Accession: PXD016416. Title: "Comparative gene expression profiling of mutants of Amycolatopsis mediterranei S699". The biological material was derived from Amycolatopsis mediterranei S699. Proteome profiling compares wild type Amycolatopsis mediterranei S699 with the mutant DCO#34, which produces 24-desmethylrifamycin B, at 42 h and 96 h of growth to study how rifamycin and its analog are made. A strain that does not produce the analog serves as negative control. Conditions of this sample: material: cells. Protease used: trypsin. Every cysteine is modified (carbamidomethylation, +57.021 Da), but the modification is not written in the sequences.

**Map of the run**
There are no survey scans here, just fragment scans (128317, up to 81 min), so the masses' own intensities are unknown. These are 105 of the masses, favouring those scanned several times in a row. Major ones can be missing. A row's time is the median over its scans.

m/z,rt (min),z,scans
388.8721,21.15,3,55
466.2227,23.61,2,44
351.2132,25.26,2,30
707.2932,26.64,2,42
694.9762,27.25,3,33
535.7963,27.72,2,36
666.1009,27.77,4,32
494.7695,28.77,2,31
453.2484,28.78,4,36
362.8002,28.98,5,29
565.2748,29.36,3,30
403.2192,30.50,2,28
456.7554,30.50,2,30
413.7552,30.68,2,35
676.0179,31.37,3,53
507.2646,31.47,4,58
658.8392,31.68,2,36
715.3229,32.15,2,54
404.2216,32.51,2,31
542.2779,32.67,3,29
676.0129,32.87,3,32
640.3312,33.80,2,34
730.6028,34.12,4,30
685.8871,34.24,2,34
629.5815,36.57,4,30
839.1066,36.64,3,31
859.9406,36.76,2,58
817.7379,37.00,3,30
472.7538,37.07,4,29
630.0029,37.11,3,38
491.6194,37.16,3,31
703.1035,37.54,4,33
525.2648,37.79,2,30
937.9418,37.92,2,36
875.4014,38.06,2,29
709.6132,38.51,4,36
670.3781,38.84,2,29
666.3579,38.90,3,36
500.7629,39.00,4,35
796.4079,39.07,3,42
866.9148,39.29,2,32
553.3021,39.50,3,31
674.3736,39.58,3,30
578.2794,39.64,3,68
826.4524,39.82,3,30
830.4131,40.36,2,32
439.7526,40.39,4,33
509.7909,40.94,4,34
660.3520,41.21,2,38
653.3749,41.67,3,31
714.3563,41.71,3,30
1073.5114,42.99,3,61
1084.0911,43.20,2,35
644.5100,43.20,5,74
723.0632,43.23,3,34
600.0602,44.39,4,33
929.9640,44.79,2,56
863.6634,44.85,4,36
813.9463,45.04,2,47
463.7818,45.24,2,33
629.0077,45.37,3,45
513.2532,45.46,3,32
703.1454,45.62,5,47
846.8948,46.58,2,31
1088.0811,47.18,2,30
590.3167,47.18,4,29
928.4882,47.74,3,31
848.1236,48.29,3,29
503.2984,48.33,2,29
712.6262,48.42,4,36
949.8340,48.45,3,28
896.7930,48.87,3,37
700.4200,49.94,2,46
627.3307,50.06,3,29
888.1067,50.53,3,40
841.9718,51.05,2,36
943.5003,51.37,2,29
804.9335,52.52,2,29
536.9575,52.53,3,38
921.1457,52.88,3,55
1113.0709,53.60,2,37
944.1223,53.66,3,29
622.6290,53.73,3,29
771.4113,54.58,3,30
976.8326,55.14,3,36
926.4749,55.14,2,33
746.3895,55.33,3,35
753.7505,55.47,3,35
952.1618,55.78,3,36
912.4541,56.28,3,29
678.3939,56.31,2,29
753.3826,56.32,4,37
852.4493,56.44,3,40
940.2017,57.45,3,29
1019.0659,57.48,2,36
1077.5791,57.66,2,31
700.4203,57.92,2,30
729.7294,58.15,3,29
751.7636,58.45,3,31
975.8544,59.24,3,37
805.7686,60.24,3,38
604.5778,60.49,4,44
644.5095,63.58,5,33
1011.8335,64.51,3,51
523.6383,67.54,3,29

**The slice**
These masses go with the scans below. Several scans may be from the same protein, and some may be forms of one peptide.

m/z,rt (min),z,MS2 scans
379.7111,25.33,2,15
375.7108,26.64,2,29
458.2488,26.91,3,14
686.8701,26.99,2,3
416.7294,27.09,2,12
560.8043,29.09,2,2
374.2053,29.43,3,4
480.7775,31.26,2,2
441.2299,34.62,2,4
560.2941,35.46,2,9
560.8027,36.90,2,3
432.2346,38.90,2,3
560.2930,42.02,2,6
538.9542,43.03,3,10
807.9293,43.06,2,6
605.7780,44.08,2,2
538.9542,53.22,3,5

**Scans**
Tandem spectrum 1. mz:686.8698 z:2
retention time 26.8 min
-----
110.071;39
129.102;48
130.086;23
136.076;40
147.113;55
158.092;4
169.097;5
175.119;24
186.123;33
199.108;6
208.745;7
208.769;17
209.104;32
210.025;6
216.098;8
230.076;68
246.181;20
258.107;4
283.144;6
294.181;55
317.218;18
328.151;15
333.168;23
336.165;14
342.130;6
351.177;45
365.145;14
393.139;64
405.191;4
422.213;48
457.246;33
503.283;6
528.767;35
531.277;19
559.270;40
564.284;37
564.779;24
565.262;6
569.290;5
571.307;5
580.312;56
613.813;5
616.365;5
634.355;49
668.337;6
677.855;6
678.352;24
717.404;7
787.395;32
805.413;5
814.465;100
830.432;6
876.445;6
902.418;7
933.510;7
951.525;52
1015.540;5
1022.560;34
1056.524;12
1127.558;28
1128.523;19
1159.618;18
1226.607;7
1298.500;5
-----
Putative peptide: NVHAHPTLGEAVK (99%)
Assigned peaks:
-----
110.071;39 <imm. H>
129.102;48 <y1-H2O>
130.086;23 <y1-NH3>
136.076;40 <unassigned>
147.113;55 <y1>
158.092;4 <unassigned>
169.097;5 <unassigned>
175.119;24 <unassigned>
186.123;33 <a2>
199.108;6 <int. PT>
208.745;7 <unassigned>
208.769;17 <unassigned>
209.104;32 <int. HA>
210.025;6 <unassigned>
216.098;8 <unassigned>
230.076;68 <unassigned>
246.181;20 <y2>
258.107;4 <int. GEA>
283.144;6 <unassigned>
294.181;55 <unassigned>
317.218;18 <y3>
328.151;15 <unassigned>
333.168;23 <b3-H2O>
336.165;14 <int. HPT>
342.130;6 <unassigned>
351.177;45 <b3>
365.145;14 <unassigned>
393.139;64 <unassigned>
405.191;4 <b4-NH3>
422.213;48 <b4>
457.246;33 <unassigned>
503.283;6 <y5>
528.767;35 <b10^2>
531.277;19 <a5>
559.270;40 <b5>
564.284;37 <b11^2>
564.779;24 <unassigned>
565.262;6 <unassigned>
569.290;5 <int. PTLGEA>
571.307;5 <y11-H2O^2>
580.312;56 <y11^2>
613.813;5 <b12^2>
616.365;5 <y6>
634.355;49 <unassigned>
668.337;6 <unassigned>
677.855;6 <parent-H2O^2>
678.352;24 <parent-NH3^2>
717.404;7 <y7>
787.395;32 <unassigned>
805.413;5 <unassigned>
814.465;100 <y8>
830.432;6 <unassigned>
876.445;6 <unassigned>
902.418;7 <unassigned>
933.510;7 <y9-H2O>
951.525;52 <y9>
1015.540;5 <unassigned>
1022.560;34 <y10>
1056.524;12 <b10>
1127.558;28 <b11>
1128.523;19 <unassigned>
1159.618;18 <y11>
1226.607;7 <unassigned>
1298.500;5 <unassigned>
-----

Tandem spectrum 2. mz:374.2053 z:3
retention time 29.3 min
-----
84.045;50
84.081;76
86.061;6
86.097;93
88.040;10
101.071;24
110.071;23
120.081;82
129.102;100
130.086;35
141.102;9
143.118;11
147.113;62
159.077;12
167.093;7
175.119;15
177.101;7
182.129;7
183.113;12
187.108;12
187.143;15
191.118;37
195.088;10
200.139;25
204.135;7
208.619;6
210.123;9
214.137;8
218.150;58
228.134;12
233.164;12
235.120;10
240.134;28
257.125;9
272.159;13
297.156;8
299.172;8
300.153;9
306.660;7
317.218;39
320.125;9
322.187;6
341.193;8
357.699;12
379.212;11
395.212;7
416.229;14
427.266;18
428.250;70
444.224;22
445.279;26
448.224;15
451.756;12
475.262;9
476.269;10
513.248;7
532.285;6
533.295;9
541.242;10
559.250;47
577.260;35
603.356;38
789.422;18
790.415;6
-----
Putative peptide: EKGFDVQVAK (99%)
Assigned peaks:
-----
84.045;50 <imm. E-H2O>
84.081;76 <imm. K-NH3>
86.061;6 <unassigned>
86.097;93 <unassigned>
88.040;10 <imm. D>
101.071;24 <imm. Q>
110.071;23 <unassigned>
120.081;82 <imm. F>
129.102;100 <y1-H2O>
130.086;35 <y1-NH3>
141.102;9 <unassigned>
143.118;11 <unassigned>
147.113;62 <y1>
159.077;12 <unassigned>
167.093;7 <unassigned>
175.119;15 <unassigned>
177.101;7 <unassigned>
182.129;7 <unassigned>
183.113;12 <unassigned>
187.108;12 <unassigned>
187.143;15 <unassigned>
191.118;37 <unassigned>
195.088;10 <unassigned>
200.139;25 <y2-H2O>
204.135;7 <unassigned>
208.619;6 <unassigned>
210.123;9 <unassigned>
214.137;8 <unassigned>
218.150;58 <y2>
228.134;12 <unassigned>
233.164;12 <unassigned>
235.120;10 <unassigned>
240.134;28 <b2-H2O>
257.125;9 <unassigned>
272.159;13 <unassigned>
297.156;8 <b3-H2O>
299.172;8 <int. QVA>
300.153;9 <unassigned>
306.660;7 <unassigned>
317.218;39 <y3>
320.125;9 <int. GFD>
322.187;6 <unassigned>
341.193;8 <unassigned>
357.699;12 <unassigned>
379.212;11 <unassigned>
395.212;7 <y7-NH3^2>
416.229;14 <unassigned>
427.266;18 <y4-H2O>
428.250;70 <y4-NH3>
444.224;22 <b4-H2O>
445.279;26 <y4>
448.224;15 <unassigned>
451.756;12 <unassigned>
475.262;9 <unassigned>
476.269;10 <unassigned>
513.248;7 <unassigned>
532.285;6 <unassigned>
533.295;9 <unassigned>
541.242;10 <unassigned>
559.250;47 <b5-H2O>
577.260;35 <b5>
603.356;38 <unassigned>
789.422;18 <unassigned>
790.415;6 <unassigned>
-----

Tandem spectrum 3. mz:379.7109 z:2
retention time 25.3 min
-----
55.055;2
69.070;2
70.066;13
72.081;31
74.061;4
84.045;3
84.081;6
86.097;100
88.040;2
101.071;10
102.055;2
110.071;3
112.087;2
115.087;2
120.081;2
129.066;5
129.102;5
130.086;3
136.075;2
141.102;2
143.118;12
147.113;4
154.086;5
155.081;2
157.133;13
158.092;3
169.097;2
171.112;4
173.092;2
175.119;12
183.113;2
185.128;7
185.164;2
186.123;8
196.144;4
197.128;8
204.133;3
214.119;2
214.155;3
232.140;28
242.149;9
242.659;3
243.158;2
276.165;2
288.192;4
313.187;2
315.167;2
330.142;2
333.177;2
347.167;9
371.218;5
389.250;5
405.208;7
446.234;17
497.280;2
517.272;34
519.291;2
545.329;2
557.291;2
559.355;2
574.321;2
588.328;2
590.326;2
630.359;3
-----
Putative peptide: GAIAVDGR (99%)
Assigned peaks:
-----
55.055;2 <unassigned>
69.070;2 <unassigned>
70.066;13 <unassigned>
72.081;31 <imm. V>
74.061;4 <unassigned>
84.045;3 <unassigned>
84.081;6 <unassigned>
86.097;100 <imm. L/I>
88.040;2 <imm. D>
101.071;10 <a2>
102.055;2 <unassigned>
110.071;3 <unassigned>
112.087;2 <imm. R-NH3>
115.087;2 <unassigned>
120.081;2 <unassigned>
129.066;5 <b2>
129.102;5 <unassigned>
130.086;3 <unassigned>
136.075;2 <unassigned>
141.102;2 <unassigned>
143.118;12 <int. AV-CO>
147.113;4 <unassigned>
154.086;5 <unassigned>
155.081;2 <unassigned>
157.133;13 <int. AI-CO>
158.092;3 <y1-NH3>
169.097;2 <unassigned>
171.112;4 <int. AV>
173.092;2 <unassigned>
175.119;12 <y1>
183.113;2 <unassigned>
185.128;7 <int. AI>
185.164;2 <unassigned>
186.123;8 <unassigned>
196.144;4 <unassigned>
197.128;8 <unassigned>
204.133;3 <unassigned>
214.119;2 <unassigned>
214.155;3 <a3>
232.140;28 <y2>
242.149;9 <b3>
242.659;3 <unassigned>
243.158;2 <unassigned>
276.165;2 <unassigned>
288.192;4 <unassigned>
313.187;2 <b4>
315.167;2 <unassigned>
330.142;2 <y3-NH3>
333.177;2 <unassigned>
347.167;9 <y3>
371.218;5 <unassigned>
389.250;5 <unassigned>
405.208;7 <unassigned>
446.234;17 <y4>
497.280;2 <unassigned>
517.272;34 <y5>
519.291;2 <unassigned>
545.329;2 <unassigned>
557.291;2 <unassigned>
559.355;2 <unassigned>
574.321;2 <unassigned>
588.328;2 <unassigned>
590.326;2 <unassigned>
630.359;3 <y6>
-----

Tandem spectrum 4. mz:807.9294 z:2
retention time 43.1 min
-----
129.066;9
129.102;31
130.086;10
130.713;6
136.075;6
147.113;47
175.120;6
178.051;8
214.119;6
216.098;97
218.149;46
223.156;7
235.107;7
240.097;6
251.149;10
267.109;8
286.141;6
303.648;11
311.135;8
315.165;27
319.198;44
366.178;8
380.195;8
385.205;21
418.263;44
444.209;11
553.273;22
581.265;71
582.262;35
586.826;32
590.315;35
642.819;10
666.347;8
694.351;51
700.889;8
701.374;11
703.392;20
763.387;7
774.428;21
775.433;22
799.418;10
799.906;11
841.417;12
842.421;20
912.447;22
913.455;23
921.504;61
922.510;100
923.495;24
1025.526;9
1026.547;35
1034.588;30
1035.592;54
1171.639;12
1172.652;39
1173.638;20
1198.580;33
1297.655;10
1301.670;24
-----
Putative peptide: TNVEHIFAIGDVTAK (99%)
Assigned peaks:
-----
129.066;9 <unassigned>
129.102;31 <y1-H2O>
130.086;10 <y1-NH3>
130.713;6 <unassigned>
136.075;6 <unassigned>
147.113;47 <y1>
175.120;6 <unassigned>
178.051;8 <unassigned>
214.119;6 <int. NV>
216.098;97 <b2>
218.149;46 <y2>
223.156;7 <int. HI-CO>
235.107;7 <unassigned>
240.097;6 <unassigned>
251.149;10 <int. HI>
267.109;8 <int. EH>
286.141;6 <int. IGD>
303.648;11 <unassigned>
311.135;8 <unassigned>
315.165;27 <b3>
319.198;44 <y3>
366.178;8 <int. VEH>
380.195;8 <int. EHI>
385.205;21 <int. IGDV>
418.263;44 <y4>
444.209;11 <b4>
553.273;22 <a5>
581.265;71 <b5>
582.262;35 <unassigned>
586.826;32 <unassigned>
590.315;35 <y6>
642.819;10 <unassigned>
666.347;8 <unassigned>
694.351;51 <b6>
700.889;8 <unassigned>
701.374;11 <unassigned>
703.392;20 <y7>
763.387;7 <unassigned>
774.428;21 <y8>
775.433;22 <unassigned>
799.418;10 <parent-NH3^2>
799.906;11 <unassigned>
841.417;12 <b7>
842.421;20 <unassigned>
912.447;22 <b8>
913.455;23 <b8 isotope>
921.504;61 <y9>
922.510;100 <unassigned>
923.495;24 <unassigned>
1025.526;9 <b9>
1026.547;35 <unassigned>
1034.588;30 <y10>
1035.592;54 <unassigned>
1171.639;12 <y11>
1172.652;39 <unassigned>
1173.638;20 <unassigned>
1198.580;33 <unassigned>
1297.655;10 <unassigned>
1301.670;24 <unassigned>
-----

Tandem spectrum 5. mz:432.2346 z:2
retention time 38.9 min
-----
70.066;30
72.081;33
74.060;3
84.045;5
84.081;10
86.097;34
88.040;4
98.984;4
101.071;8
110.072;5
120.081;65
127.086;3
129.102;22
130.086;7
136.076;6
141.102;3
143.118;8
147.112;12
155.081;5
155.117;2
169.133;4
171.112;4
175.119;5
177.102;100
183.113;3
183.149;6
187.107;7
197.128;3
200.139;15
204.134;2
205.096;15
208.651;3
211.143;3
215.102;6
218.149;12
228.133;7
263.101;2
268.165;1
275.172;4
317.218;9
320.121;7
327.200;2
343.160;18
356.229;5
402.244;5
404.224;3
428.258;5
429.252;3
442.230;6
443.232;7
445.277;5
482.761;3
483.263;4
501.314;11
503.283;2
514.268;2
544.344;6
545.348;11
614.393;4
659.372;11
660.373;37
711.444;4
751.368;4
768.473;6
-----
Relative to scan 2, this peptide measures about 257.14 Da lighter. Recurring here: scan 2's y1, y2, y3 and y4. Shifted by that mass: scan 2's b5 to 320.121 (b3 here).
Putative peptide: GFDVQVAK (99%)
Assigned peaks:
-----
70.066;30 <unassigned>
72.081;33 <imm. V>
74.060;3 <unassigned>
84.045;5 <imm. Q-NH3>
84.081;10 <imm. K-NH3>
86.097;34 <unassigned>
88.040;4 <imm. D>
98.984;4 <unassigned>
101.071;8 <imm. Q>
110.072;5 <unassigned>
120.081;65 <imm. F>
127.086;3 <unassigned>
129.102;22 <y1-H2O>
130.086;7 <y1-NH3>
136.076;6 <unassigned>
141.102;3 <unassigned>
143.118;8 <int. VA-CO>
147.112;12 <y1>
155.081;5 <unassigned>
155.117;2 <unassigned>
169.133;4 <unassigned>
171.112;4 <int. VA>
175.119;5 <unassigned>
177.102;100 <a2>
183.113;3 <unassigned>
183.149;6 <unassigned>
187.107;7 <int. DV-CO>
197.128;3 <unassigned>
200.139;15 <y2-H2O>
204.134;2 <unassigned>
205.096;15 <b2>
208.651;3 <unassigned>
211.143;3 <unassigned>
215.102;6 <int. DV>
218.149;12 <y2>
228.133;7 <int. VQ>
263.101;2 <int. FD>
268.165;1 <unassigned>
275.172;4 <unassigned>
317.218;9 <y3>
320.121;7 <b3>
327.200;2 <int. VQV>
343.160;18 <int. DVQ>
356.229;5 <unassigned>
402.244;5 <unassigned>
404.224;3 <unassigned>
428.258;5 <unassigned>
429.252;3 <unassigned>
442.230;6 <int. DVQV>
443.232;7 <unassigned>
445.277;5 <y4>
482.761;3 <unassigned>
483.263;4 <unassigned>
501.314;11 <unassigned>
503.283;2 <unassigned>
514.268;2 <unassigned>
544.344;6 <y5>
545.348;11 <unassigned>
614.393;4 <unassigned>
659.372;11 <y6>
660.373;37 <unassigned>
711.444;4 <unassigned>
751.368;4 <unassigned>
768.473;6 <unassigned>
-----

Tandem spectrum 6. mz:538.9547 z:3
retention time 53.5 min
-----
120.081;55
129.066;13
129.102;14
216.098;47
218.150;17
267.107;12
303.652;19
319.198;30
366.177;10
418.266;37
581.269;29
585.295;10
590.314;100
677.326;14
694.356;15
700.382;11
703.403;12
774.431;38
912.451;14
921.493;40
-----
Same neutral mass as scan 4, at another charge, but 10 min later. Shared peaks include that scan's b8, y2, y3, y4, y6, y7, y8 and y9.
Putative peptide: TNVEHIFAIGDVTAK (99%)
Assigned peaks:
-----
120.081;55 <imm. F>
129.066;13 <unassigned>
129.102;14 <y1-H2O>
216.098;47 <b2>
218.150;17 <y2>
267.107;12 <int. EH>
303.652;19 <unassigned>
319.198;30 <y3>
366.177;10 <int. VEH>
418.266;37 <y4>
581.269;29 <b5>
585.295;10 <unassigned>
590.314;100 <y6>
677.326;14 <b6-NH3>
694.356;15 <b6>
700.382;11 <y13^2>
703.403;12 <y7>
774.431;38 <y8>
912.451;14 <b8>
921.493;40 <y9>
-----

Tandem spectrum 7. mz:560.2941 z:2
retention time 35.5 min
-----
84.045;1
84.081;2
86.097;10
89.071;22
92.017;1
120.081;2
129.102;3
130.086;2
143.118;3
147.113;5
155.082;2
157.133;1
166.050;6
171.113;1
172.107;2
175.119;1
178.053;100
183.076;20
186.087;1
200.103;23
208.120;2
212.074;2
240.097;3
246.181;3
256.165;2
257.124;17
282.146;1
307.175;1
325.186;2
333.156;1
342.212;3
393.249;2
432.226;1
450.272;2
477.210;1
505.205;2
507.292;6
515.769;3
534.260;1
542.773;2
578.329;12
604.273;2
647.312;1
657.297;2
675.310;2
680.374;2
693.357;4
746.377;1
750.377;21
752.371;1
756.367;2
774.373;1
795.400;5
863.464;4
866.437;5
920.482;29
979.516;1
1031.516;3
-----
Putative peptide: AQGLGDAGGFVK (99%)
Assigned peaks:
-----
84.045;1 <imm. Q-NH3>
84.081;2 <imm. K-NH3>
86.097;10 <imm. L/I>
89.071;22 <unassigned>
92.017;1 <unassigned>
120.081;2 <imm. F>
129.102;3 <y1-H2O>
130.086;2 <y1-NH3>
143.118;3 <int. GL-CO>
147.113;5 <y1>
155.082;2 <unassigned>
157.133;1 <unassigned>
166.050;6 <unassigned>
171.113;1 <int. GL>
172.107;2 <a2>
175.119;1 <unassigned>
178.053;100 <unassigned>
183.076;20 <b2-NH3>
186.087;1 <int. QG>
200.103;23 <b2>
208.120;2 <unassigned>
212.074;2 <unassigned>
240.097;3 <b3-NH3>
246.181;3 <y2>
256.165;2 <unassigned>
257.124;17 <b3>
282.146;1 <unassigned>
307.175;1 <unassigned>
325.186;2 <unassigned>
333.156;1 <int. AGGF>
342.212;3 <unassigned>
393.249;2 <y3>
432.226;1 <unassigned>
450.272;2 <y4>
477.210;1 <unassigned>
505.205;2 <unassigned>
507.292;6 <y5>
515.769;3 <y11-H2O^2>
534.260;1 <unassigned>
542.773;2 <unassigned>
578.329;12 <y6>
604.273;2 <unassigned>
647.312;1 <unassigned>
657.297;2 <unassigned>
675.310;2 <unassigned>
680.374;2 <unassigned>
693.357;4 <y7>
746.377;1 <unassigned>
750.377;21 <y8>
752.371;1 <unassigned>
756.367;2 <unassigned>
774.373;1 <unassigned>
795.400;5 <unassigned>
863.464;4 <y9>
866.437;5 <unassigned>
920.482;29 <y10>
979.516;1 <unassigned>
1031.516;3 <y11-NH3>
-----

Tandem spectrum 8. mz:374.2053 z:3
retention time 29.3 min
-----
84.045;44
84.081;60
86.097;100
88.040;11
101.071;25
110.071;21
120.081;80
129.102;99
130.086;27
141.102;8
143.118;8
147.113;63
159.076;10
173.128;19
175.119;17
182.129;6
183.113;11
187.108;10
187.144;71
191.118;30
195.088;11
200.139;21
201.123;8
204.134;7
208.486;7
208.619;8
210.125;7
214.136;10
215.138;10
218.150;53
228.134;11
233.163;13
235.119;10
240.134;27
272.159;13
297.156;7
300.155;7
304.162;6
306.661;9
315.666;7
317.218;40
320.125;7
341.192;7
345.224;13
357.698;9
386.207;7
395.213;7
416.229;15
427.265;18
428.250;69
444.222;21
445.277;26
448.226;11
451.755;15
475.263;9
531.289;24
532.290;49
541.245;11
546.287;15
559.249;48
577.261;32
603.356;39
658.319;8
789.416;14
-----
The same precursor as scan 2 and at about the same time. Shared peaks include scan 2's b5, y1, y2, y3 and y4.
Putative peptide: EKGFDVQVAK (99%)
Assigned peaks:
-----
84.045;44 <imm. E-H2O>
84.081;60 <imm. K-NH3>
86.097;100 <unassigned>
88.040;11 <imm. D>
101.071;25 <imm. Q>
110.071;21 <unassigned>
120.081;80 <imm. F>
129.102;99 <y1-H2O>
130.086;27 <y1-NH3>
141.102;8 <unassigned>
143.118;8 <unassigned>
147.113;63 <y1>
159.076;10 <unassigned>
173.128;19 <unassigned>
175.119;17 <unassigned>
182.129;6 <unassigned>
183.113;11 <unassigned>
187.108;10 <unassigned>
187.144;71 <unassigned>
191.118;30 <unassigned>
195.088;11 <unassigned>
200.139;21 <y2-H2O>
201.123;8 <y2-NH3>
204.134;7 <unassigned>
208.486;7 <unassigned>
208.619;8 <unassigned>
210.125;7 <unassigned>
214.136;10 <unassigned>
215.138;10 <unassigned>
218.150;53 <y2>
228.134;11 <unassigned>
233.163;13 <unassigned>
235.119;10 <unassigned>
240.134;27 <b2-H2O>
272.159;13 <unassigned>
297.156;7 <b3-H2O>
300.155;7 <unassigned>
304.162;6 <unassigned>
306.661;9 <unassigned>
315.666;7 <unassigned>
317.218;40 <y3>
320.125;7 <int. GFD>
341.192;7 <unassigned>
345.224;13 <unassigned>
357.698;9 <unassigned>
386.207;7 <unassigned>
395.213;7 <y7-NH3^2>
416.229;15 <unassigned>
427.265;18 <y4-H2O>
428.250;69 <y4-NH3>
444.222;21 <b4-H2O>
445.277;26 <y4>
448.226;11 <unassigned>
451.755;15 <unassigned>
475.263;9 <unassigned>
531.289;24 <unassigned>
532.290;49 <unassigned>
541.245;11 <unassigned>
546.287;15 <unassigned>
559.249;48 <b5-H2O>
577.261;32 <b5>
603.356;39 <unassigned>
658.319;8 <b6-H2O>
789.416;14 <y7-NH3>
-----

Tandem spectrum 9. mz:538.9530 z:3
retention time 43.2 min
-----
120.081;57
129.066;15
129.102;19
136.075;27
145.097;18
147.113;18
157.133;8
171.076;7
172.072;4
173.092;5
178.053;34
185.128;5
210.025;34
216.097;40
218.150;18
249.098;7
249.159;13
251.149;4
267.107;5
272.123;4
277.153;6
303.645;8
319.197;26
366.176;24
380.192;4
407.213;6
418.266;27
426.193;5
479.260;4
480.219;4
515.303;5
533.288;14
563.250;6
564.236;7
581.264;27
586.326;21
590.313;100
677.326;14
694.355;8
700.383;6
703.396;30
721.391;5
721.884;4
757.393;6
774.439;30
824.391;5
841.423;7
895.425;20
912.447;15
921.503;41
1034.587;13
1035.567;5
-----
Same precursor as scan 6, but 10 min earlier. The peaks in common include scan 6's y2, y3, y4, y6, y7, y8, y9 and y13^2.
Putative peptide: TNVEHIFAIGDVTAK (99%)
Assigned peaks:
-----
120.081;57 <imm. F>
129.066;15 <unassigned>
129.102;19 <y1-H2O>
136.075;27 <unassigned>
145.097;18 <int. TA-CO>
147.113;18 <y1>
157.133;8 <int. AI-CO>
171.076;7 <unassigned>
172.072;4 <unassigned>
173.092;5 <int. TA>
178.053;34 <unassigned>
185.128;5 <int. AI>
210.025;34 <unassigned>
216.097;40 <b2>
218.150;18 <y2>
249.098;7 <int. EH-H2O>
249.159;13 <unassigned>
251.149;4 <int. HI>
267.107;5 <int. EH>
272.123;4 <int. GDV>
277.153;6 <unassigned>
303.645;8 <unassigned>
319.197;26 <y3>
366.176;24 <int. VEH>
380.192;4 <int. EHI>
407.213;6 <unassigned>
418.266;27 <y4>
426.193;5 <b4-H2O>
479.260;4 <int. VEHI>
480.219;4 <int. NVEH>
515.303;5 <unassigned>
533.288;14 <y5>
563.250;6 <b5-H2O>
564.236;7 <b5-NH3>
581.264;27 <b5>
586.326;21 <y11^2>
590.313;100 <y6>
677.326;14 <b6-NH3>
694.355;8 <b6>
700.383;6 <y13^2>
703.396;30 <y7>
721.391;5 <unassigned>
721.884;4 <unassigned>
757.393;6 <unassigned>
774.439;30 <y8>
824.391;5 <b7-NH3>
841.423;7 <b7>
895.425;20 <b8-NH3>
912.447;15 <b8>
921.503;41 <y9>
1034.587;13 <y10>
1035.567;5 <unassigned>
-----

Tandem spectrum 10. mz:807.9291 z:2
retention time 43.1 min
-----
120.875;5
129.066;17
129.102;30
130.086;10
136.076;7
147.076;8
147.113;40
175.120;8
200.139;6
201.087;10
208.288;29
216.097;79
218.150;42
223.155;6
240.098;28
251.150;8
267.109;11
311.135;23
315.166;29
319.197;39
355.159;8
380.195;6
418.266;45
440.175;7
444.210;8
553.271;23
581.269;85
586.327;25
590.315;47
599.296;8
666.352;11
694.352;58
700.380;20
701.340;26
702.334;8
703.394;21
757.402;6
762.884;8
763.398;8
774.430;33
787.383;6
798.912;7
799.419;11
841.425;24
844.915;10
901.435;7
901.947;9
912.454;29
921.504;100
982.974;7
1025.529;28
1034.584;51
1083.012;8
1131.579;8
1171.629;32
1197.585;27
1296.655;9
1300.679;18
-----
The same precursor as scan 4 and at about the same time. Recurring here: scan 4's y3, y4, y6, y7, y8, y9, y10 and y11.
Putative peptide: TNVEHIFAIGDVTAK (99%)
Assigned peaks:
-----
120.875;5 <unassigned>
129.066;17 <unassigned>
129.102;30 <y1-H2O>
130.086;10 <y1-NH3>
136.076;7 <unassigned>
147.076;8 <unassigned>
147.113;40 <y1>
175.120;8 <unassigned>
200.139;6 <y2-H2O>
201.087;10 <unassigned>
208.288;29 <unassigned>
216.097;79 <b2>
218.150;42 <y2>
223.155;6 <int. HI-CO>
240.098;28 <unassigned>
251.150;8 <int. HI>
267.109;11 <int. EH>
311.135;23 <unassigned>
315.166;29 <b3>
319.197;39 <y3>
355.159;8 <unassigned>
380.195;6 <int. EHI>
418.266;45 <y4>
440.175;7 <unassigned>
444.210;8 <b4>
553.271;23 <a5>
581.269;85 <b5>
586.327;25 <y11^2>
590.315;47 <y6>
599.296;8 <b11^2>
666.352;11 <a6>
694.352;58 <b6>
700.380;20 <y13^2>
701.340;26 <unassigned>
702.334;8 <unassigned>
703.394;21 <y7>
757.402;6 <y14^2>
762.884;8 <unassigned>
763.398;8 <unassigned>
774.430;33 <y8>
787.383;6 <unassigned>
798.912;7 <parent-H2O^2>
799.419;11 <parent-NH3^2>
841.425;24 <b7>
844.915;10 <unassigned>
901.435;7 <unassigned>
901.947;9 <unassigned>
912.454;29 <b8>
921.504;100 <y9>
982.974;7 <unassigned>
1025.529;28 <b9>
1034.584;51 <y10>
1083.012;8 <unassigned>
1131.579;8 <unassigned>
1171.629;32 <y11>
1197.585;27 <b11>
1296.655;9 <b12>
1300.679;18 <y12>
-----

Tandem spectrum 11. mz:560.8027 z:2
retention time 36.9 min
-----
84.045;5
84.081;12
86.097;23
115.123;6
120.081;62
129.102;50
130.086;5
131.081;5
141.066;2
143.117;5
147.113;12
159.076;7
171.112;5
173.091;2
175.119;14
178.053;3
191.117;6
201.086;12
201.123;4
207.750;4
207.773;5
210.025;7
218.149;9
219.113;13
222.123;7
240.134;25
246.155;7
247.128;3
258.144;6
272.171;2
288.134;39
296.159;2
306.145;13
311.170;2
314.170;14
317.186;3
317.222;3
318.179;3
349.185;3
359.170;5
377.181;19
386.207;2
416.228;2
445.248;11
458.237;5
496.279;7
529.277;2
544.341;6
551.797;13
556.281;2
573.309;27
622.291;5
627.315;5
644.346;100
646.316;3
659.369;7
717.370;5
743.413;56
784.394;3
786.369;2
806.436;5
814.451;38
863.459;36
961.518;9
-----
Compared with scan 5, the neutral mass is about 257.14 Da heavier. Shared peaks include scan 5's y1, y2, y5 and y6.
Putative peptide: EKGFDVQVAK (99%)
Assigned peaks:
-----
84.045;5 <imm. E-H2O>
84.081;12 <imm. K-NH3>
86.097;23 <unassigned>
115.123;6 <unassigned>
120.081;62 <imm. F>
129.102;50 <y1-H2O>
130.086;5 <y1-NH3>
131.081;5 <unassigned>
141.066;2 <unassigned>
143.117;5 <unassigned>
147.113;12 <y1>
159.076;7 <unassigned>
171.112;5 <unassigned>
173.091;2 <unassigned>
175.119;14 <unassigned>
178.053;3 <unassigned>
191.117;6 <unassigned>
201.086;12 <unassigned>
201.123;4 <y2-NH3>
207.750;4 <unassigned>
207.773;5 <unassigned>
210.025;7 <unassigned>
218.149;9 <y2>
219.113;13 <unassigned>
222.123;7 <unassigned>
240.134;25 <b2-H2O>
246.155;7 <unassigned>
247.128;3 <unassigned>
258.144;6 <b2>
272.171;2 <unassigned>
288.134;39 <unassigned>
296.159;2 <unassigned>
306.145;13 <unassigned>
311.170;2 <unassigned>
314.170;14 <unassigned>
317.186;3 <unassigned>
317.222;3 <unassigned>
318.179;3 <unassigned>
349.185;3 <unassigned>
359.170;5 <unassigned>
377.181;19 <unassigned>
386.207;2 <unassigned>
416.228;2 <unassigned>
445.248;11 <unassigned>
458.237;5 <unassigned>
496.279;7 <y9^2>
529.277;2 <unassigned>
544.341;6 <y5>
551.797;13 <parent-H2O^2>
556.281;2 <unassigned>
573.309;27 <unassigned>
622.291;5 <unassigned>
627.315;5 <unassigned>
644.346;100 <unassigned>
646.316;3 <unassigned>
659.369;7 <y6>
717.370;5 <unassigned>
743.413;56 <unassigned>
784.394;3 <unassigned>
786.369;2 <b7-H2O>
806.436;5 <y7>
814.451;38 <unassigned>
863.459;36 <y8>
961.518;9 <unassigned>
-----
Probable co-eluting peptide: GTFAVAQQAAR, 2+, precursor 560.30. Ions: 159.076 = b2, 175.119 = y1, 246.155 = y2, 306.145 = b3, 377.181 = b4, 445.248 = y4, 573.309 = y5, 644.346 = y6, 743.413 = y7, 814.451 = y8, 961.518 = y9

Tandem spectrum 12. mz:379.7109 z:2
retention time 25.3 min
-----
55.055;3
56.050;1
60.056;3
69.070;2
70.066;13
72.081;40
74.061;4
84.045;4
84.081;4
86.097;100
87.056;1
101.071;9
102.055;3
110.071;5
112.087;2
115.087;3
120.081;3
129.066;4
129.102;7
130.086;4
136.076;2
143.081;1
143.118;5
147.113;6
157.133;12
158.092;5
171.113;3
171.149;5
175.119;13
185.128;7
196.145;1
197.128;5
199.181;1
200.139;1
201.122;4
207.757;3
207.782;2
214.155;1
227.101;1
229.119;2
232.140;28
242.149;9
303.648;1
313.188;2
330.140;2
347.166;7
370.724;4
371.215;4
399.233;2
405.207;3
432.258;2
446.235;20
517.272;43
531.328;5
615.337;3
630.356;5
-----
The same precursor as scan 3 and at about the same time. Shared peaks include that scan's b3, b4, y1, y2, y3, y4, y5 and y6.
Putative peptide: GAIAVDGR (99%)
Assigned peaks:
-----
55.055;3 <unassigned>
56.050;1 <unassigned>
60.056;3 <unassigned>
69.070;2 <unassigned>
70.066;13 <unassigned>
72.081;40 <imm. V>
74.061;4 <unassigned>
84.045;4 <unassigned>
84.081;4 <unassigned>
86.097;100 <imm. L/I>
87.056;1 <unassigned>
101.071;9 <a2>
102.055;3 <unassigned>
110.071;5 <unassigned>
112.087;2 <imm. R-NH3>
115.087;3 <unassigned>
120.081;3 <unassigned>
129.066;4 <b2>
129.102;7 <unassigned>
130.086;4 <unassigned>
136.076;2 <unassigned>
143.081;1 <unassigned>
143.118;5 <int. AV-CO>
147.113;6 <unassigned>
157.133;12 <int. AI-CO>
158.092;5 <y1-NH3>
171.113;3 <int. AV>
171.149;5 <unassigned>
175.119;13 <y1>
185.128;7 <int. AI>
196.145;1 <unassigned>
197.128;5 <unassigned>
199.181;1 <unassigned>
200.139;1 <unassigned>
201.122;4 <unassigned>
207.757;3 <unassigned>
207.782;2 <unassigned>
214.155;1 <a3>
227.101;1 <unassigned>
229.119;2 <unassigned>
232.140;28 <y2>
242.149;9 <b3>
303.648;1 <unassigned>
313.188;2 <b4>
330.140;2 <y3-NH3>
347.166;7 <y3>
370.724;4 <unassigned>
371.215;4 <unassigned>
399.233;2 <unassigned>
405.207;3 <unassigned>
432.258;2 <unassigned>
446.235;20 <y4>
517.272;43 <y5>
531.328;5 <unassigned>
615.337;3 <unassigned>
630.356;5 <y6>
-----

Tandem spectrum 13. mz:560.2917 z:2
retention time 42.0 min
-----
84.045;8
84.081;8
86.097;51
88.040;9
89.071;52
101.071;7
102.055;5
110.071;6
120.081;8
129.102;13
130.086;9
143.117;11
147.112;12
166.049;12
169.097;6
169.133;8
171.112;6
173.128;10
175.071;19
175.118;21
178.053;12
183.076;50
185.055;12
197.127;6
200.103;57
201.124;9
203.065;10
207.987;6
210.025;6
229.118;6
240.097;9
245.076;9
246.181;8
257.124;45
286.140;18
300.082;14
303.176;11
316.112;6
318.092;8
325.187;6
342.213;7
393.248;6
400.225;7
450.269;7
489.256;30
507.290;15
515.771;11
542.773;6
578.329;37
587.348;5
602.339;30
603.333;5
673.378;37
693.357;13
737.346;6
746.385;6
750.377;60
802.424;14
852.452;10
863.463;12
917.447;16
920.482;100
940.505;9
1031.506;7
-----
The same precursor as scan 7, but 6 min later. Recurring here: scan 7's y3, y4, y5, y6, y7, y8, y9 and y10.
Putative peptide: AQGLGDAGGFVK (99%)
Assigned peaks:
-----
84.045;8 <imm. Q-NH3>
84.081;8 <imm. K-NH3>
86.097;51 <imm. L/I>
88.040;9 <imm. D>
89.071;52 <unassigned>
101.071;7 <imm. Q>
102.055;5 <unassigned>
110.071;6 <unassigned>
120.081;8 <imm. F>
129.102;13 <y1-H2O>
130.086;9 <y1-NH3>
143.117;11 <int. GL-CO>
147.112;12 <y1>
166.049;12 <unassigned>
169.097;6 <unassigned>
169.133;8 <unassigned>
171.112;6 <int. GL>
173.128;10 <unassigned>
175.071;19 <unassigned>
175.118;21 <unassigned>
178.053;12 <unassigned>
183.076;50 <b2-NH3>
185.055;12 <unassigned>
197.127;6 <unassigned>
200.103;57 <b2>
201.124;9 <unassigned>
203.065;10 <unassigned>
207.987;6 <unassigned>
210.025;6 <unassigned>
229.118;6 <unassigned>
240.097;9 <b3-NH3>
245.076;9 <unassigned>
246.181;8 <y2>
257.124;45 <b3>
286.140;18 <int. LGD>
300.082;14 <unassigned>
303.176;11 <unassigned>
316.112;6 <unassigned>
318.092;8 <unassigned>
325.187;6 <unassigned>
342.213;7 <unassigned>
393.248;6 <y3>
400.225;7 <unassigned>
450.269;7 <y4>
489.256;30 <unassigned>
507.290;15 <y5>
515.771;11 <y11-H2O^2>
542.773;6 <unassigned>
578.329;37 <y6>
587.348;5 <unassigned>
602.339;30 <unassigned>
603.333;5 <unassigned>
673.378;37 <unassigned>
693.357;13 <y7>
737.346;6 <unassigned>
746.385;6 <unassigned>
750.377;60 <y8>
802.424;14 <unassigned>
852.452;10 <unassigned>
863.463;12 <y9>
917.447;16 <unassigned>
920.482;100 <y10>
940.505;9 <unassigned>
1031.506;7 <y11-NH3>
-----
Probable co-eluting peptide: DSDEALWQR, 2+, precursor 560.26. Ions: 175.118 = y1, 203.065 = b2, 303.176 = y2, 318.092 = b3, 489.256 = y3, 602.339 = y4, 673.378 = y5, 802.424 = y6, 917.447 = y7

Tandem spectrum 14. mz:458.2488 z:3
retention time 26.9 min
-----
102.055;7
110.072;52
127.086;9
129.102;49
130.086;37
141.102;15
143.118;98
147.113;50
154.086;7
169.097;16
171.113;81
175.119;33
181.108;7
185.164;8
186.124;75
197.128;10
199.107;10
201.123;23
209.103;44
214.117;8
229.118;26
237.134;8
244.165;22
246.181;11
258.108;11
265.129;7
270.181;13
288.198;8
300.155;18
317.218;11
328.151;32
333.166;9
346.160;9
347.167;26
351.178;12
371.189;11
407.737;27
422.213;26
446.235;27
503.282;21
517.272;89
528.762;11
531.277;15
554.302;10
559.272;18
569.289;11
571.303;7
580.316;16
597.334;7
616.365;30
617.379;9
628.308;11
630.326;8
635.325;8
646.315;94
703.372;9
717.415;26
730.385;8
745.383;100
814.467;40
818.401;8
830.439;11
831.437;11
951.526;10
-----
Same neutral mass as scan 1, in a different charge state and at about the same time. The peaks in common include that scan's y2, y3, y5, y6, y7, y8, y9 and y11^2.
Putative peptide: NVHAHPTLGEAVK (99%)
Assigned peaks:
-----
102.055;7 <imm. E>
110.072;52 <imm. H>
127.086;9 <unassigned>
129.102;49 <y1-H2O>
130.086;37 <y1-NH3>
141.102;15 <unassigned>
143.118;98 <unassigned>
147.113;50 <y1>
154.086;7 <unassigned>
169.097;16 <unassigned>
171.113;81 <unassigned>
175.119;33 <unassigned>
181.108;7 <unassigned>
185.164;8 <unassigned>
186.124;75 <a2>
197.128;10 <unassigned>
199.107;10 <unassigned>
201.123;23 <unassigned>
209.103;44 <unassigned>
214.117;8 <b2>
229.118;26 <unassigned>
237.134;8 <unassigned>
244.165;22 <unassigned>
246.181;11 <y2>
258.108;11 <int. GEA>
265.129;7 <unassigned>
270.181;13 <unassigned>
288.198;8 <unassigned>
300.155;18 <int. LGE>
317.218;11 <y3>
328.151;32 <unassigned>
333.166;9 <b3-H2O>
346.160;9 <int. HAH>
347.167;26 <unassigned>
351.178;12 <b3>
371.189;11 <unassigned>
407.737;27 <y8^2>
422.213;26 <b4>
446.235;27 <unassigned>
503.282;21 <y5>
517.272;89 <unassigned>
528.762;11 <b10^2>
531.277;15 <a5>
554.302;10 <unassigned>
559.272;18 <b5>
569.289;11 <int. PTLGEA>
571.303;7 <y11-H2O^2>
580.316;16 <y11^2>
597.334;7 <unassigned>
616.365;30 <y6>
617.379;9 <unassigned>
628.308;11 <unassigned>
630.326;8 <unassigned>
635.325;8 <unassigned>
646.315;94 <unassigned>
703.372;9 <unassigned>
717.415;26 <y7>
730.385;8 <unassigned>
745.383;100 <unassigned>
814.467;40 <y8>
818.401;8 <unassigned>
830.439;11 <unassigned>
831.437;11 <unassigned>
951.526;10 <y9>
-----

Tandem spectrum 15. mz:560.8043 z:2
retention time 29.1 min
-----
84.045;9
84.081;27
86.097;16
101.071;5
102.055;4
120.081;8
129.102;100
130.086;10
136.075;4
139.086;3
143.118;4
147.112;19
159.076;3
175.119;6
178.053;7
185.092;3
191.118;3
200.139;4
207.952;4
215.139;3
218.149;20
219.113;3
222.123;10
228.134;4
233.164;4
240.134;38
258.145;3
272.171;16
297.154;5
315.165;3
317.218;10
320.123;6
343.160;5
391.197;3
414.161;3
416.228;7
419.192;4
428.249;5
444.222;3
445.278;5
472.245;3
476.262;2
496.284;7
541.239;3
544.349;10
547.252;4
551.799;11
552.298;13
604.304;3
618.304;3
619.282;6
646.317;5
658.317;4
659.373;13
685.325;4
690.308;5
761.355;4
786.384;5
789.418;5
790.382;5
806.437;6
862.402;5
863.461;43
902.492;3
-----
Same neutral mass as scan 2, in a different charge state and at about the same time. Shared peaks include scan 2's y1, y2, y3 and y4.
Putative peptide: EKGFDVQVAK (99%)
Assigned peaks:
-----
84.045;9 <imm. E-H2O>
84.081;27 <imm. K-NH3>
86.097;16 <unassigned>
101.071;5 <imm. Q>
102.055;4 <a1>
120.081;8 <imm. F>
129.102;100 <y1-H2O>
130.086;10 <y1-NH3>
136.075;4 <unassigned>
139.086;3 <unassigned>
143.118;4 <unassigned>
147.112;19 <y1>
159.076;3 <unassigned>
175.119;6 <unassigned>
178.053;7 <unassigned>
185.092;3 <unassigned>
191.118;3 <unassigned>
200.139;4 <y2-H2O>
207.952;4 <unassigned>
215.139;3 <unassigned>
218.149;20 <y2>
219.113;3 <unassigned>
222.123;10 <unassigned>
228.134;4 <int. VQ>
233.164;4 <unassigned>
240.134;38 <b2-H2O>
258.145;3 <b2>
272.171;16 <unassigned>
297.154;5 <b3-H2O>
315.165;3 <b3>
317.218;10 <y3>
320.123;6 <int. GFD>
343.160;5 <int. DVQ>
391.197;3 <unassigned>
414.161;3 <unassigned>
416.228;7 <unassigned>
419.192;4 <int. GFDV>
428.249;5 <y4-NH3>
444.222;3 <b4-H2O>
445.278;5 <y4>
472.245;3 <unassigned>
476.262;2 <unassigned>
496.284;7 <y9^2>
541.239;3 <unassigned>
544.349;10 <y5>
547.252;4 <unassigned>
551.799;11 <parent-H2O^2>
552.298;13 <parent-H2O^2 isotope>
604.304;3 <unassigned>
618.304;3 <unassigned>
619.282;6 <unassigned>
646.317;5 <unassigned>
658.317;4 <b6-H2O>
659.373;13 <y6>
685.325;4 <unassigned>
690.308;5 <unassigned>
761.355;4 <unassigned>
786.384;5 <b7-H2O>
789.418;5 <y7-NH3>
790.382;5 <unassigned>
806.437;6 <y7>
862.402;5 <unassigned>
863.461;43 <y8>
902.492;3 <unassigned>
-----

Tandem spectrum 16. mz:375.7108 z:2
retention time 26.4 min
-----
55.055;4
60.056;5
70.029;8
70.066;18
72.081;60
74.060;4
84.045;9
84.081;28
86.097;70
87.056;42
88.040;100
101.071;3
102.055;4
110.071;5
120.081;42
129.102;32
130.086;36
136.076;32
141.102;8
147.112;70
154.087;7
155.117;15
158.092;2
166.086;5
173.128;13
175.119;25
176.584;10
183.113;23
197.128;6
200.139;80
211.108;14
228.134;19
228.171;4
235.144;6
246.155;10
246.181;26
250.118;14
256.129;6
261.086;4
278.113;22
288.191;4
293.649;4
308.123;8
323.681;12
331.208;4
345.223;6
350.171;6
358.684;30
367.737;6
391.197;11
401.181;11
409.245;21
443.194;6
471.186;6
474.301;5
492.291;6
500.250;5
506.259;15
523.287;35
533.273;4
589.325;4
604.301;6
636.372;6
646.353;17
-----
Putative peptide: unassigned

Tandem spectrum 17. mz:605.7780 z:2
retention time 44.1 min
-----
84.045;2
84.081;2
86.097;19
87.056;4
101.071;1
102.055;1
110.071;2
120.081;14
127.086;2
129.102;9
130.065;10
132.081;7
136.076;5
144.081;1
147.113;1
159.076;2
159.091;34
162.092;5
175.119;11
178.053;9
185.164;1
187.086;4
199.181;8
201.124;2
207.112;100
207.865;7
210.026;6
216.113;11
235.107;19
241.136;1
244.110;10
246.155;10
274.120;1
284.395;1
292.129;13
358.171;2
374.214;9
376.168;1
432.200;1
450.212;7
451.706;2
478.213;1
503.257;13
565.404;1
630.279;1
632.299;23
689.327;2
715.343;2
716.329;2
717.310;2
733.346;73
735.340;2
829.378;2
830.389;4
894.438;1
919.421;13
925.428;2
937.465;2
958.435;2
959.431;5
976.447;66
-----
Putative peptide: SFGWTEEQAR (99%)
Assigned peaks:
-----
84.045;2 <imm. E-H2O>
84.081;2 <unassigned>
86.097;19 <unassigned>
87.056;4 <unassigned>
101.071;1 <imm. Q>
102.055;1 <imm. E>
110.071;2 <unassigned>
120.081;14 <imm. F>
127.086;2 <unassigned>
129.102;9 <unassigned>
130.065;10 <unassigned>
132.081;7 <unassigned>
136.076;5 <unassigned>
144.081;1 <unassigned>
147.113;1 <unassigned>
159.076;2 <unassigned>
159.091;34 <imm. W>
162.092;5 <unassigned>
175.119;11 <y1>
178.053;9 <unassigned>
185.164;1 <unassigned>
187.086;4 <unassigned>
199.181;8 <unassigned>
201.124;2 <unassigned>
207.112;100 <a2>
207.865;7 <unassigned>
210.026;6 <unassigned>
216.113;11 <int. GW-CO>
235.107;19 <b2>
241.136;1 <unassigned>
244.110;10 <int. GW>
246.155;10 <y2>
274.120;1 <b3-H2O>
284.395;1 <unassigned>
292.129;13 <b3>
358.171;2 <y6-H2O^2>
374.214;9 <y3>
376.168;1 <unassigned>
432.200;1 <unassigned>
450.212;7 <unassigned>
451.706;2 <y7-NH3^2>
478.213;1 <unassigned>
503.257;13 <y4>
565.404;1 <unassigned>
630.279;1 <unassigned>
632.299;23 <y5>
689.327;2 <unassigned>
715.343;2 <y6-H2O>
716.329;2 <unassigned>
717.310;2 <unassigned>
733.346;73 <y6>
735.340;2 <unassigned>
829.378;2 <unassigned>
830.389;4 <unassigned>
894.438;1 <unassigned>
919.421;13 <y7>
925.428;2 <unassigned>
937.465;2 <unassigned>
958.435;2 <y8-H2O>
959.431;5 <unassigned>
976.447;66 <y8>
-----

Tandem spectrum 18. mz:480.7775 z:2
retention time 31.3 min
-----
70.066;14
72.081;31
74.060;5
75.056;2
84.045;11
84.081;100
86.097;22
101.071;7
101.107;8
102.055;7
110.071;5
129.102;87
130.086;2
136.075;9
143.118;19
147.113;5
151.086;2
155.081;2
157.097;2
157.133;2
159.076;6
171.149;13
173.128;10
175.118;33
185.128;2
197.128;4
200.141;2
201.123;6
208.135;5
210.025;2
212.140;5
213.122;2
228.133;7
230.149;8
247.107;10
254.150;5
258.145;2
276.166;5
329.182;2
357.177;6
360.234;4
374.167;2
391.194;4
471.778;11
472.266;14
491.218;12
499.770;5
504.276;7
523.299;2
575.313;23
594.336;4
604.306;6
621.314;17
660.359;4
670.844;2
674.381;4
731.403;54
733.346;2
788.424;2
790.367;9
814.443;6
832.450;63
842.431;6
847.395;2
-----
Putative peptide: KTGVALTDR (99%)
Assigned peaks:
-----
70.066;14 <unassigned>
72.081;31 <imm. V>
74.060;5 <imm. T>
75.056;2 <unassigned>
84.045;11 <unassigned>
84.081;100 <imm. K-NH3>
86.097;22 <imm. L/I>
101.071;7 <unassigned>
101.107;8 <a1>
102.055;7 <unassigned>
110.071;5 <unassigned>
129.102;87 <int. GV-CO>
130.086;2 <unassigned>
136.075;9 <unassigned>
143.118;19 <unassigned>
147.113;5 <unassigned>
151.086;2 <unassigned>
155.081;2 <unassigned>
157.097;2 <int. GV>
157.133;2 <int. AL-CO>
159.076;6 <int. TG>
171.149;13 <unassigned>
173.128;10 <unassigned>
175.118;33 <y1>
185.128;2 <int. AL>
197.128;4 <unassigned>
200.141;2 <unassigned>
201.123;6 <unassigned>
208.135;5 <unassigned>
210.025;2 <unassigned>
212.140;5 <b2-H2O>
213.122;2 <b2-NH3>
228.133;7 <int. GVA>
230.149;8 <b2>
247.107;10 <unassigned>
254.150;5 <unassigned>
258.145;2 <int. TGV>
276.166;5 <unassigned>
329.182;2 <y6-NH3^2>
357.177;6 <unassigned>
360.234;4 <unassigned>
374.167;2 <y3-NH3>
391.194;4 <y3>
471.778;11 <unassigned>
472.266;14 <parent-NH3^2>
491.218;12 <unassigned>
499.770;5 <unassigned>
504.276;7 <y4>
523.299;2 <unassigned>
575.313;23 <y5>
594.336;4 <unassigned>
604.306;6 <unassigned>
621.314;17 <unassigned>
660.359;4 <unassigned>
670.844;2 <unassigned>
674.381;4 <y6>
731.403;54 <y7>
733.346;2 <unassigned>
788.424;2 <unassigned>
790.367;9 <unassigned>
814.443;6 <y8-H2O>
832.450;63 <y8>
842.431;6 <unassigned>
847.395;2 <unassigned>
-----

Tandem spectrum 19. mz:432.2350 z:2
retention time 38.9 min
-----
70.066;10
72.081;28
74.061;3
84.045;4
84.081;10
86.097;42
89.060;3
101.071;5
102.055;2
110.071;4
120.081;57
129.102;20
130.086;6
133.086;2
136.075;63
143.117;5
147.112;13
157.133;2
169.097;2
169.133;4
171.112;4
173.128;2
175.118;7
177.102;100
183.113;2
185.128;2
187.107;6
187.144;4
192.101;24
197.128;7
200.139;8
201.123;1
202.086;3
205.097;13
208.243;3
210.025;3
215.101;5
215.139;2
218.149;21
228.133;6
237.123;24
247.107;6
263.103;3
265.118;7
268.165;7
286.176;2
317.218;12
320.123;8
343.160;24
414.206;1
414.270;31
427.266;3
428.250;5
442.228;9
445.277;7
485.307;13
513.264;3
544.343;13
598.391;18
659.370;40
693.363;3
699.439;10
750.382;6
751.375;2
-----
Same precursor as scan 5 and at about the same time. Recurring here: scan 5's b2, b3, y1, y2, y3, y4, y5 and y6.
Putative peptide: GFDVQVAK (99%)
Assigned peaks:
-----
70.066;10 <unassigned>
72.081;28 <imm. V>
74.061;3 <unassigned>
84.045;4 <imm. Q-NH3>
84.081;10 <imm. K-NH3>
86.097;42 <unassigned>
89.060;3 <unassigned>
101.071;5 <imm. Q>
102.055;2 <unassigned>
110.071;4 <unassigned>
120.081;57 <imm. F>
129.102;20 <y1-H2O>
130.086;6 <y1-NH3>
133.086;2 <unassigned>
136.075;63 <unassigned>
143.117;5 <int. VA-CO>
147.112;13 <y1>
157.133;2 <unassigned>
169.097;2 <unassigned>
169.133;4 <unassigned>
171.112;4 <int. VA>
173.128;2 <unassigned>
175.118;7 <unassigned>
177.102;100 <a2>
183.113;2 <unassigned>
185.128;2 <unassigned>
187.107;6 <int. DV-CO>
187.144;4 <unassigned>
192.101;24 <unassigned>
197.128;7 <unassigned>
200.139;8 <y2-H2O>
201.123;1 <y2-NH3>
202.086;3 <unassigned>
205.097;13 <b2>
208.243;3 <unassigned>
210.025;3 <unassigned>
215.101;5 <int. DV>
215.139;2 <unassigned>
218.149;21 <y2>
228.133;6 <int. VQ>
237.123;24 <unassigned>
247.107;6 <unassigned>
263.103;3 <int. FD>
265.118;7 <unassigned>
268.165;7 <unassigned>
286.176;2 <unassigned>
317.218;12 <y3>
320.123;8 <b3>
343.160;24 <int. DVQ>
414.206;1 <unassigned>
414.270;31 <unassigned>
427.266;3 <y4-H2O>
428.250;5 <y4-NH3>
442.228;9 <int. DVQV>
445.277;7 <y4>
485.307;13 <unassigned>
513.264;3 <unassigned>
544.343;13 <y5>
598.391;18 <unassigned>
659.370;40 <y6>
693.363;3 <unassigned>
699.439;10 <unassigned>
750.382;6 <unassigned>
751.375;2 <unassigned>
-----
Probable co-eluting peptide: YTLAPVAK, 2+, precursor 431.75. Ions: 265.118 = b2, 414.270 = y4, 485.307 = y5, 598.391 = y6, 699.439 = y7

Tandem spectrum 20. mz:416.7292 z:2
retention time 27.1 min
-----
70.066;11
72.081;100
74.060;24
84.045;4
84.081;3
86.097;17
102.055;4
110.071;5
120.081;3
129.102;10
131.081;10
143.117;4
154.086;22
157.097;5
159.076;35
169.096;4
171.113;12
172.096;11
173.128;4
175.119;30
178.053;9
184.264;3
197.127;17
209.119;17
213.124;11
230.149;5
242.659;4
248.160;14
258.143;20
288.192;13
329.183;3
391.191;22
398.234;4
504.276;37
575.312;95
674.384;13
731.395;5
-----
Relative to scan 18, the neutral mass is about 128.10 Da lighter. Recurring here: scan 18's y1, y3, y4, y5, y6 and y7.
Putative peptide: TGVALTDR (99%)
Assigned peaks:
-----
70.066;11 <unassigned>
72.081;100 <imm. V>
74.060;24 <a1>
84.045;4 <unassigned>
84.081;3 <unassigned>
86.097;17 <imm. L/I>
102.055;4 <unassigned>
110.071;5 <unassigned>
120.081;3 <unassigned>
129.102;10 <int. GV-CO>
131.081;10 <a2>
143.117;4 <int. VA-CO>
154.086;22 <unassigned>
157.097;5 <int. GV>
159.076;35 <b2>
169.096;4 <unassigned>
171.113;12 <int. VA>
172.096;11 <unassigned>
173.128;4 <unassigned>
175.119;30 <y1>
178.053;9 <unassigned>
184.264;3 <unassigned>
197.127;17 <unassigned>
209.119;17 <unassigned>
213.124;11 <unassigned>
230.149;5 <a3>
242.659;4 <unassigned>
248.160;14 <unassigned>
258.143;20 <b3>
288.192;13 <unassigned>
329.183;3 <b4>
391.191;22 <y3>
398.234;4 <unassigned>
504.276;37 <y4>
575.312;95 <y5>
674.384;13 <y6>
731.395;5 <y7>
-----

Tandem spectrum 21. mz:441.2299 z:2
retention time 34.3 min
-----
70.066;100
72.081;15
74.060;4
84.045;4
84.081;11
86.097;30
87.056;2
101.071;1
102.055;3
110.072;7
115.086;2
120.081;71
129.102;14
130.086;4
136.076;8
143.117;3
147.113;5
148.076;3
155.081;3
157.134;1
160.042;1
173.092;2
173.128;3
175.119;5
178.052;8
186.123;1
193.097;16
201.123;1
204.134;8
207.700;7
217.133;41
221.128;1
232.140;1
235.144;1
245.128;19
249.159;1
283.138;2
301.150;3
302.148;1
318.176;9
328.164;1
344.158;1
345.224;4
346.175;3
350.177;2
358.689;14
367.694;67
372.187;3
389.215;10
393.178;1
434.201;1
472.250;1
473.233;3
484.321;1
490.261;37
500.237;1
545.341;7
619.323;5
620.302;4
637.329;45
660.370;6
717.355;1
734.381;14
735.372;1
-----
Putative peptide: FPFTANGK (99%)
Assigned peaks:
-----
70.066;100 <imm. P>
72.081;15 <unassigned>
74.060;4 <imm. T>
84.045;4 <unassigned>
84.081;11 <imm. K-NH3>
86.097;30 <unassigned>
87.056;2 <imm. N>
101.071;1 <unassigned>
102.055;3 <unassigned>
110.072;7 <unassigned>
115.086;2 <unassigned>
120.081;71 <imm. F>
129.102;14 <y1-H2O>
130.086;4 <y1-NH3>
136.076;8 <unassigned>
143.117;3 <unassigned>
147.113;5 <y1>
148.076;3 <unassigned>
155.081;3 <int. TA-H2O>
157.134;1 <unassigned>
160.042;1 <unassigned>
173.092;2 <int. TA>
173.128;3 <unassigned>
175.119;5 <unassigned>
178.052;8 <unassigned>
186.123;1 <y2-H2O>
193.097;16 <unassigned>
201.123;1 <unassigned>
204.134;8 <y2>
207.700;7 <unassigned>
217.133;41 <a2>
221.128;1 <unassigned>
232.140;1 <unassigned>
235.144;1 <unassigned>
245.128;19 <b2>
249.159;1 <unassigned>
283.138;2 <unassigned>
301.150;3 <y3-NH3>
302.148;1 <unassigned>
318.176;9 <y3>
328.164;1 <int. PFT-H2O>
344.158;1 <int. TANG>
345.224;4 <unassigned>
346.175;3 <int. PFT>
350.177;2 <unassigned>
358.689;14 <y7-H2O^2>
367.694;67 <y7^2>
372.187;3 <y4-NH3>
389.215;10 <y4>
393.178;1 <unassigned>
434.201;1 <int. FTAN>
472.250;1 <y5-H2O>
473.233;3 <y5-NH3>
484.321;1 <unassigned>
490.261;37 <y5>
500.237;1 <unassigned>
545.341;7 <unassigned>
619.323;5 <y6-H2O>
620.302;4 <y6-NH3>
637.329;45 <y6>
660.370;6 <unassigned>
717.355;1 <y7-NH3>
734.381;14 <y7>
735.372;1 <unassigned>
-----

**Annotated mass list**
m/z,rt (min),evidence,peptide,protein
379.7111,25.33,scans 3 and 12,GAIAVDGR,Dihydrolipoyl dehydrogenase (A0A9R0P3G0)
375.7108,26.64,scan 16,unknown,-
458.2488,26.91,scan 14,NVHAHPTLGEAVK,Dihydrolipoyl dehydrogenase (A0A9R0P3G0)
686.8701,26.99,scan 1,NVHAHPTLGEAVK,Dihydrolipoyl dehydrogenase (A0A9R0P3G0)
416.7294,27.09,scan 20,TGVALTDR,Dihydrolipoyl dehydrogenase (A0A9R0P3G0)
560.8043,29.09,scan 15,EKGFDVQVAK,Dihydrolipoyl dehydrogenase (A0A9R0P3G0)
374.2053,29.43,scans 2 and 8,EKGFDVQVAK,Dihydrolipoyl dehydrogenase (A0A9R0P3G0)
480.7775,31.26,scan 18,KTGVALTDR,Dihydrolipoyl dehydrogenase (A0A9R0P3G0)
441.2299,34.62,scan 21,FPFTANGK,Dihydrolipoyl dehydrogenase (A0A9R0P3G0)
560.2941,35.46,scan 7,AQGLGDAGGFVK,Dihydrolipoyl dehydrogenase (A0A9R0P3G0)
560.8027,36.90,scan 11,EKGFDVQVAK,Dihydrolipoyl dehydrogenase (A0A9R0P3G0)
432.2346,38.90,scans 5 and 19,GFDVQVAK,Dihydrolipoyl dehydrogenase (A0A9R0P3G0)
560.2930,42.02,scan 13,AQGLGDAGGFVK,Dihydrolipoyl dehydrogenase (A0A9R0P3G0)
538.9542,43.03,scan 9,TNVEHIFAIGDVTAK,Dihydrolipoyl dehydrogenase (A0A9R0P3G0)
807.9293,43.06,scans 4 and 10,TNVEHIFAIGDVTAK,Dihydrolipoyl dehydrogenase (A0A9R0P3G0)
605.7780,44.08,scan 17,SFGWTEEQAR,Dihydrolipoyl dehydrogenase (A0A9R0P3G0)
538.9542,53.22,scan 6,TNVEHIFAIGDVTAK,Dihydrolipoyl dehydrogenase (A0A9R0P3G0)

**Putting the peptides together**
- Scans 1, 2, 3, 4, 5, 6, 7, 8, 9, 10, 11, 12, 13, 14, 15, 17, 18, 19, 20 and 21: 10 peptides of Dihydrolipoyl dehydrogenase (RAM_35575, A0A9R0P3G0). These scans cover residues 266-282, 285-299, 342-381 and 424-436 of its 449 residues.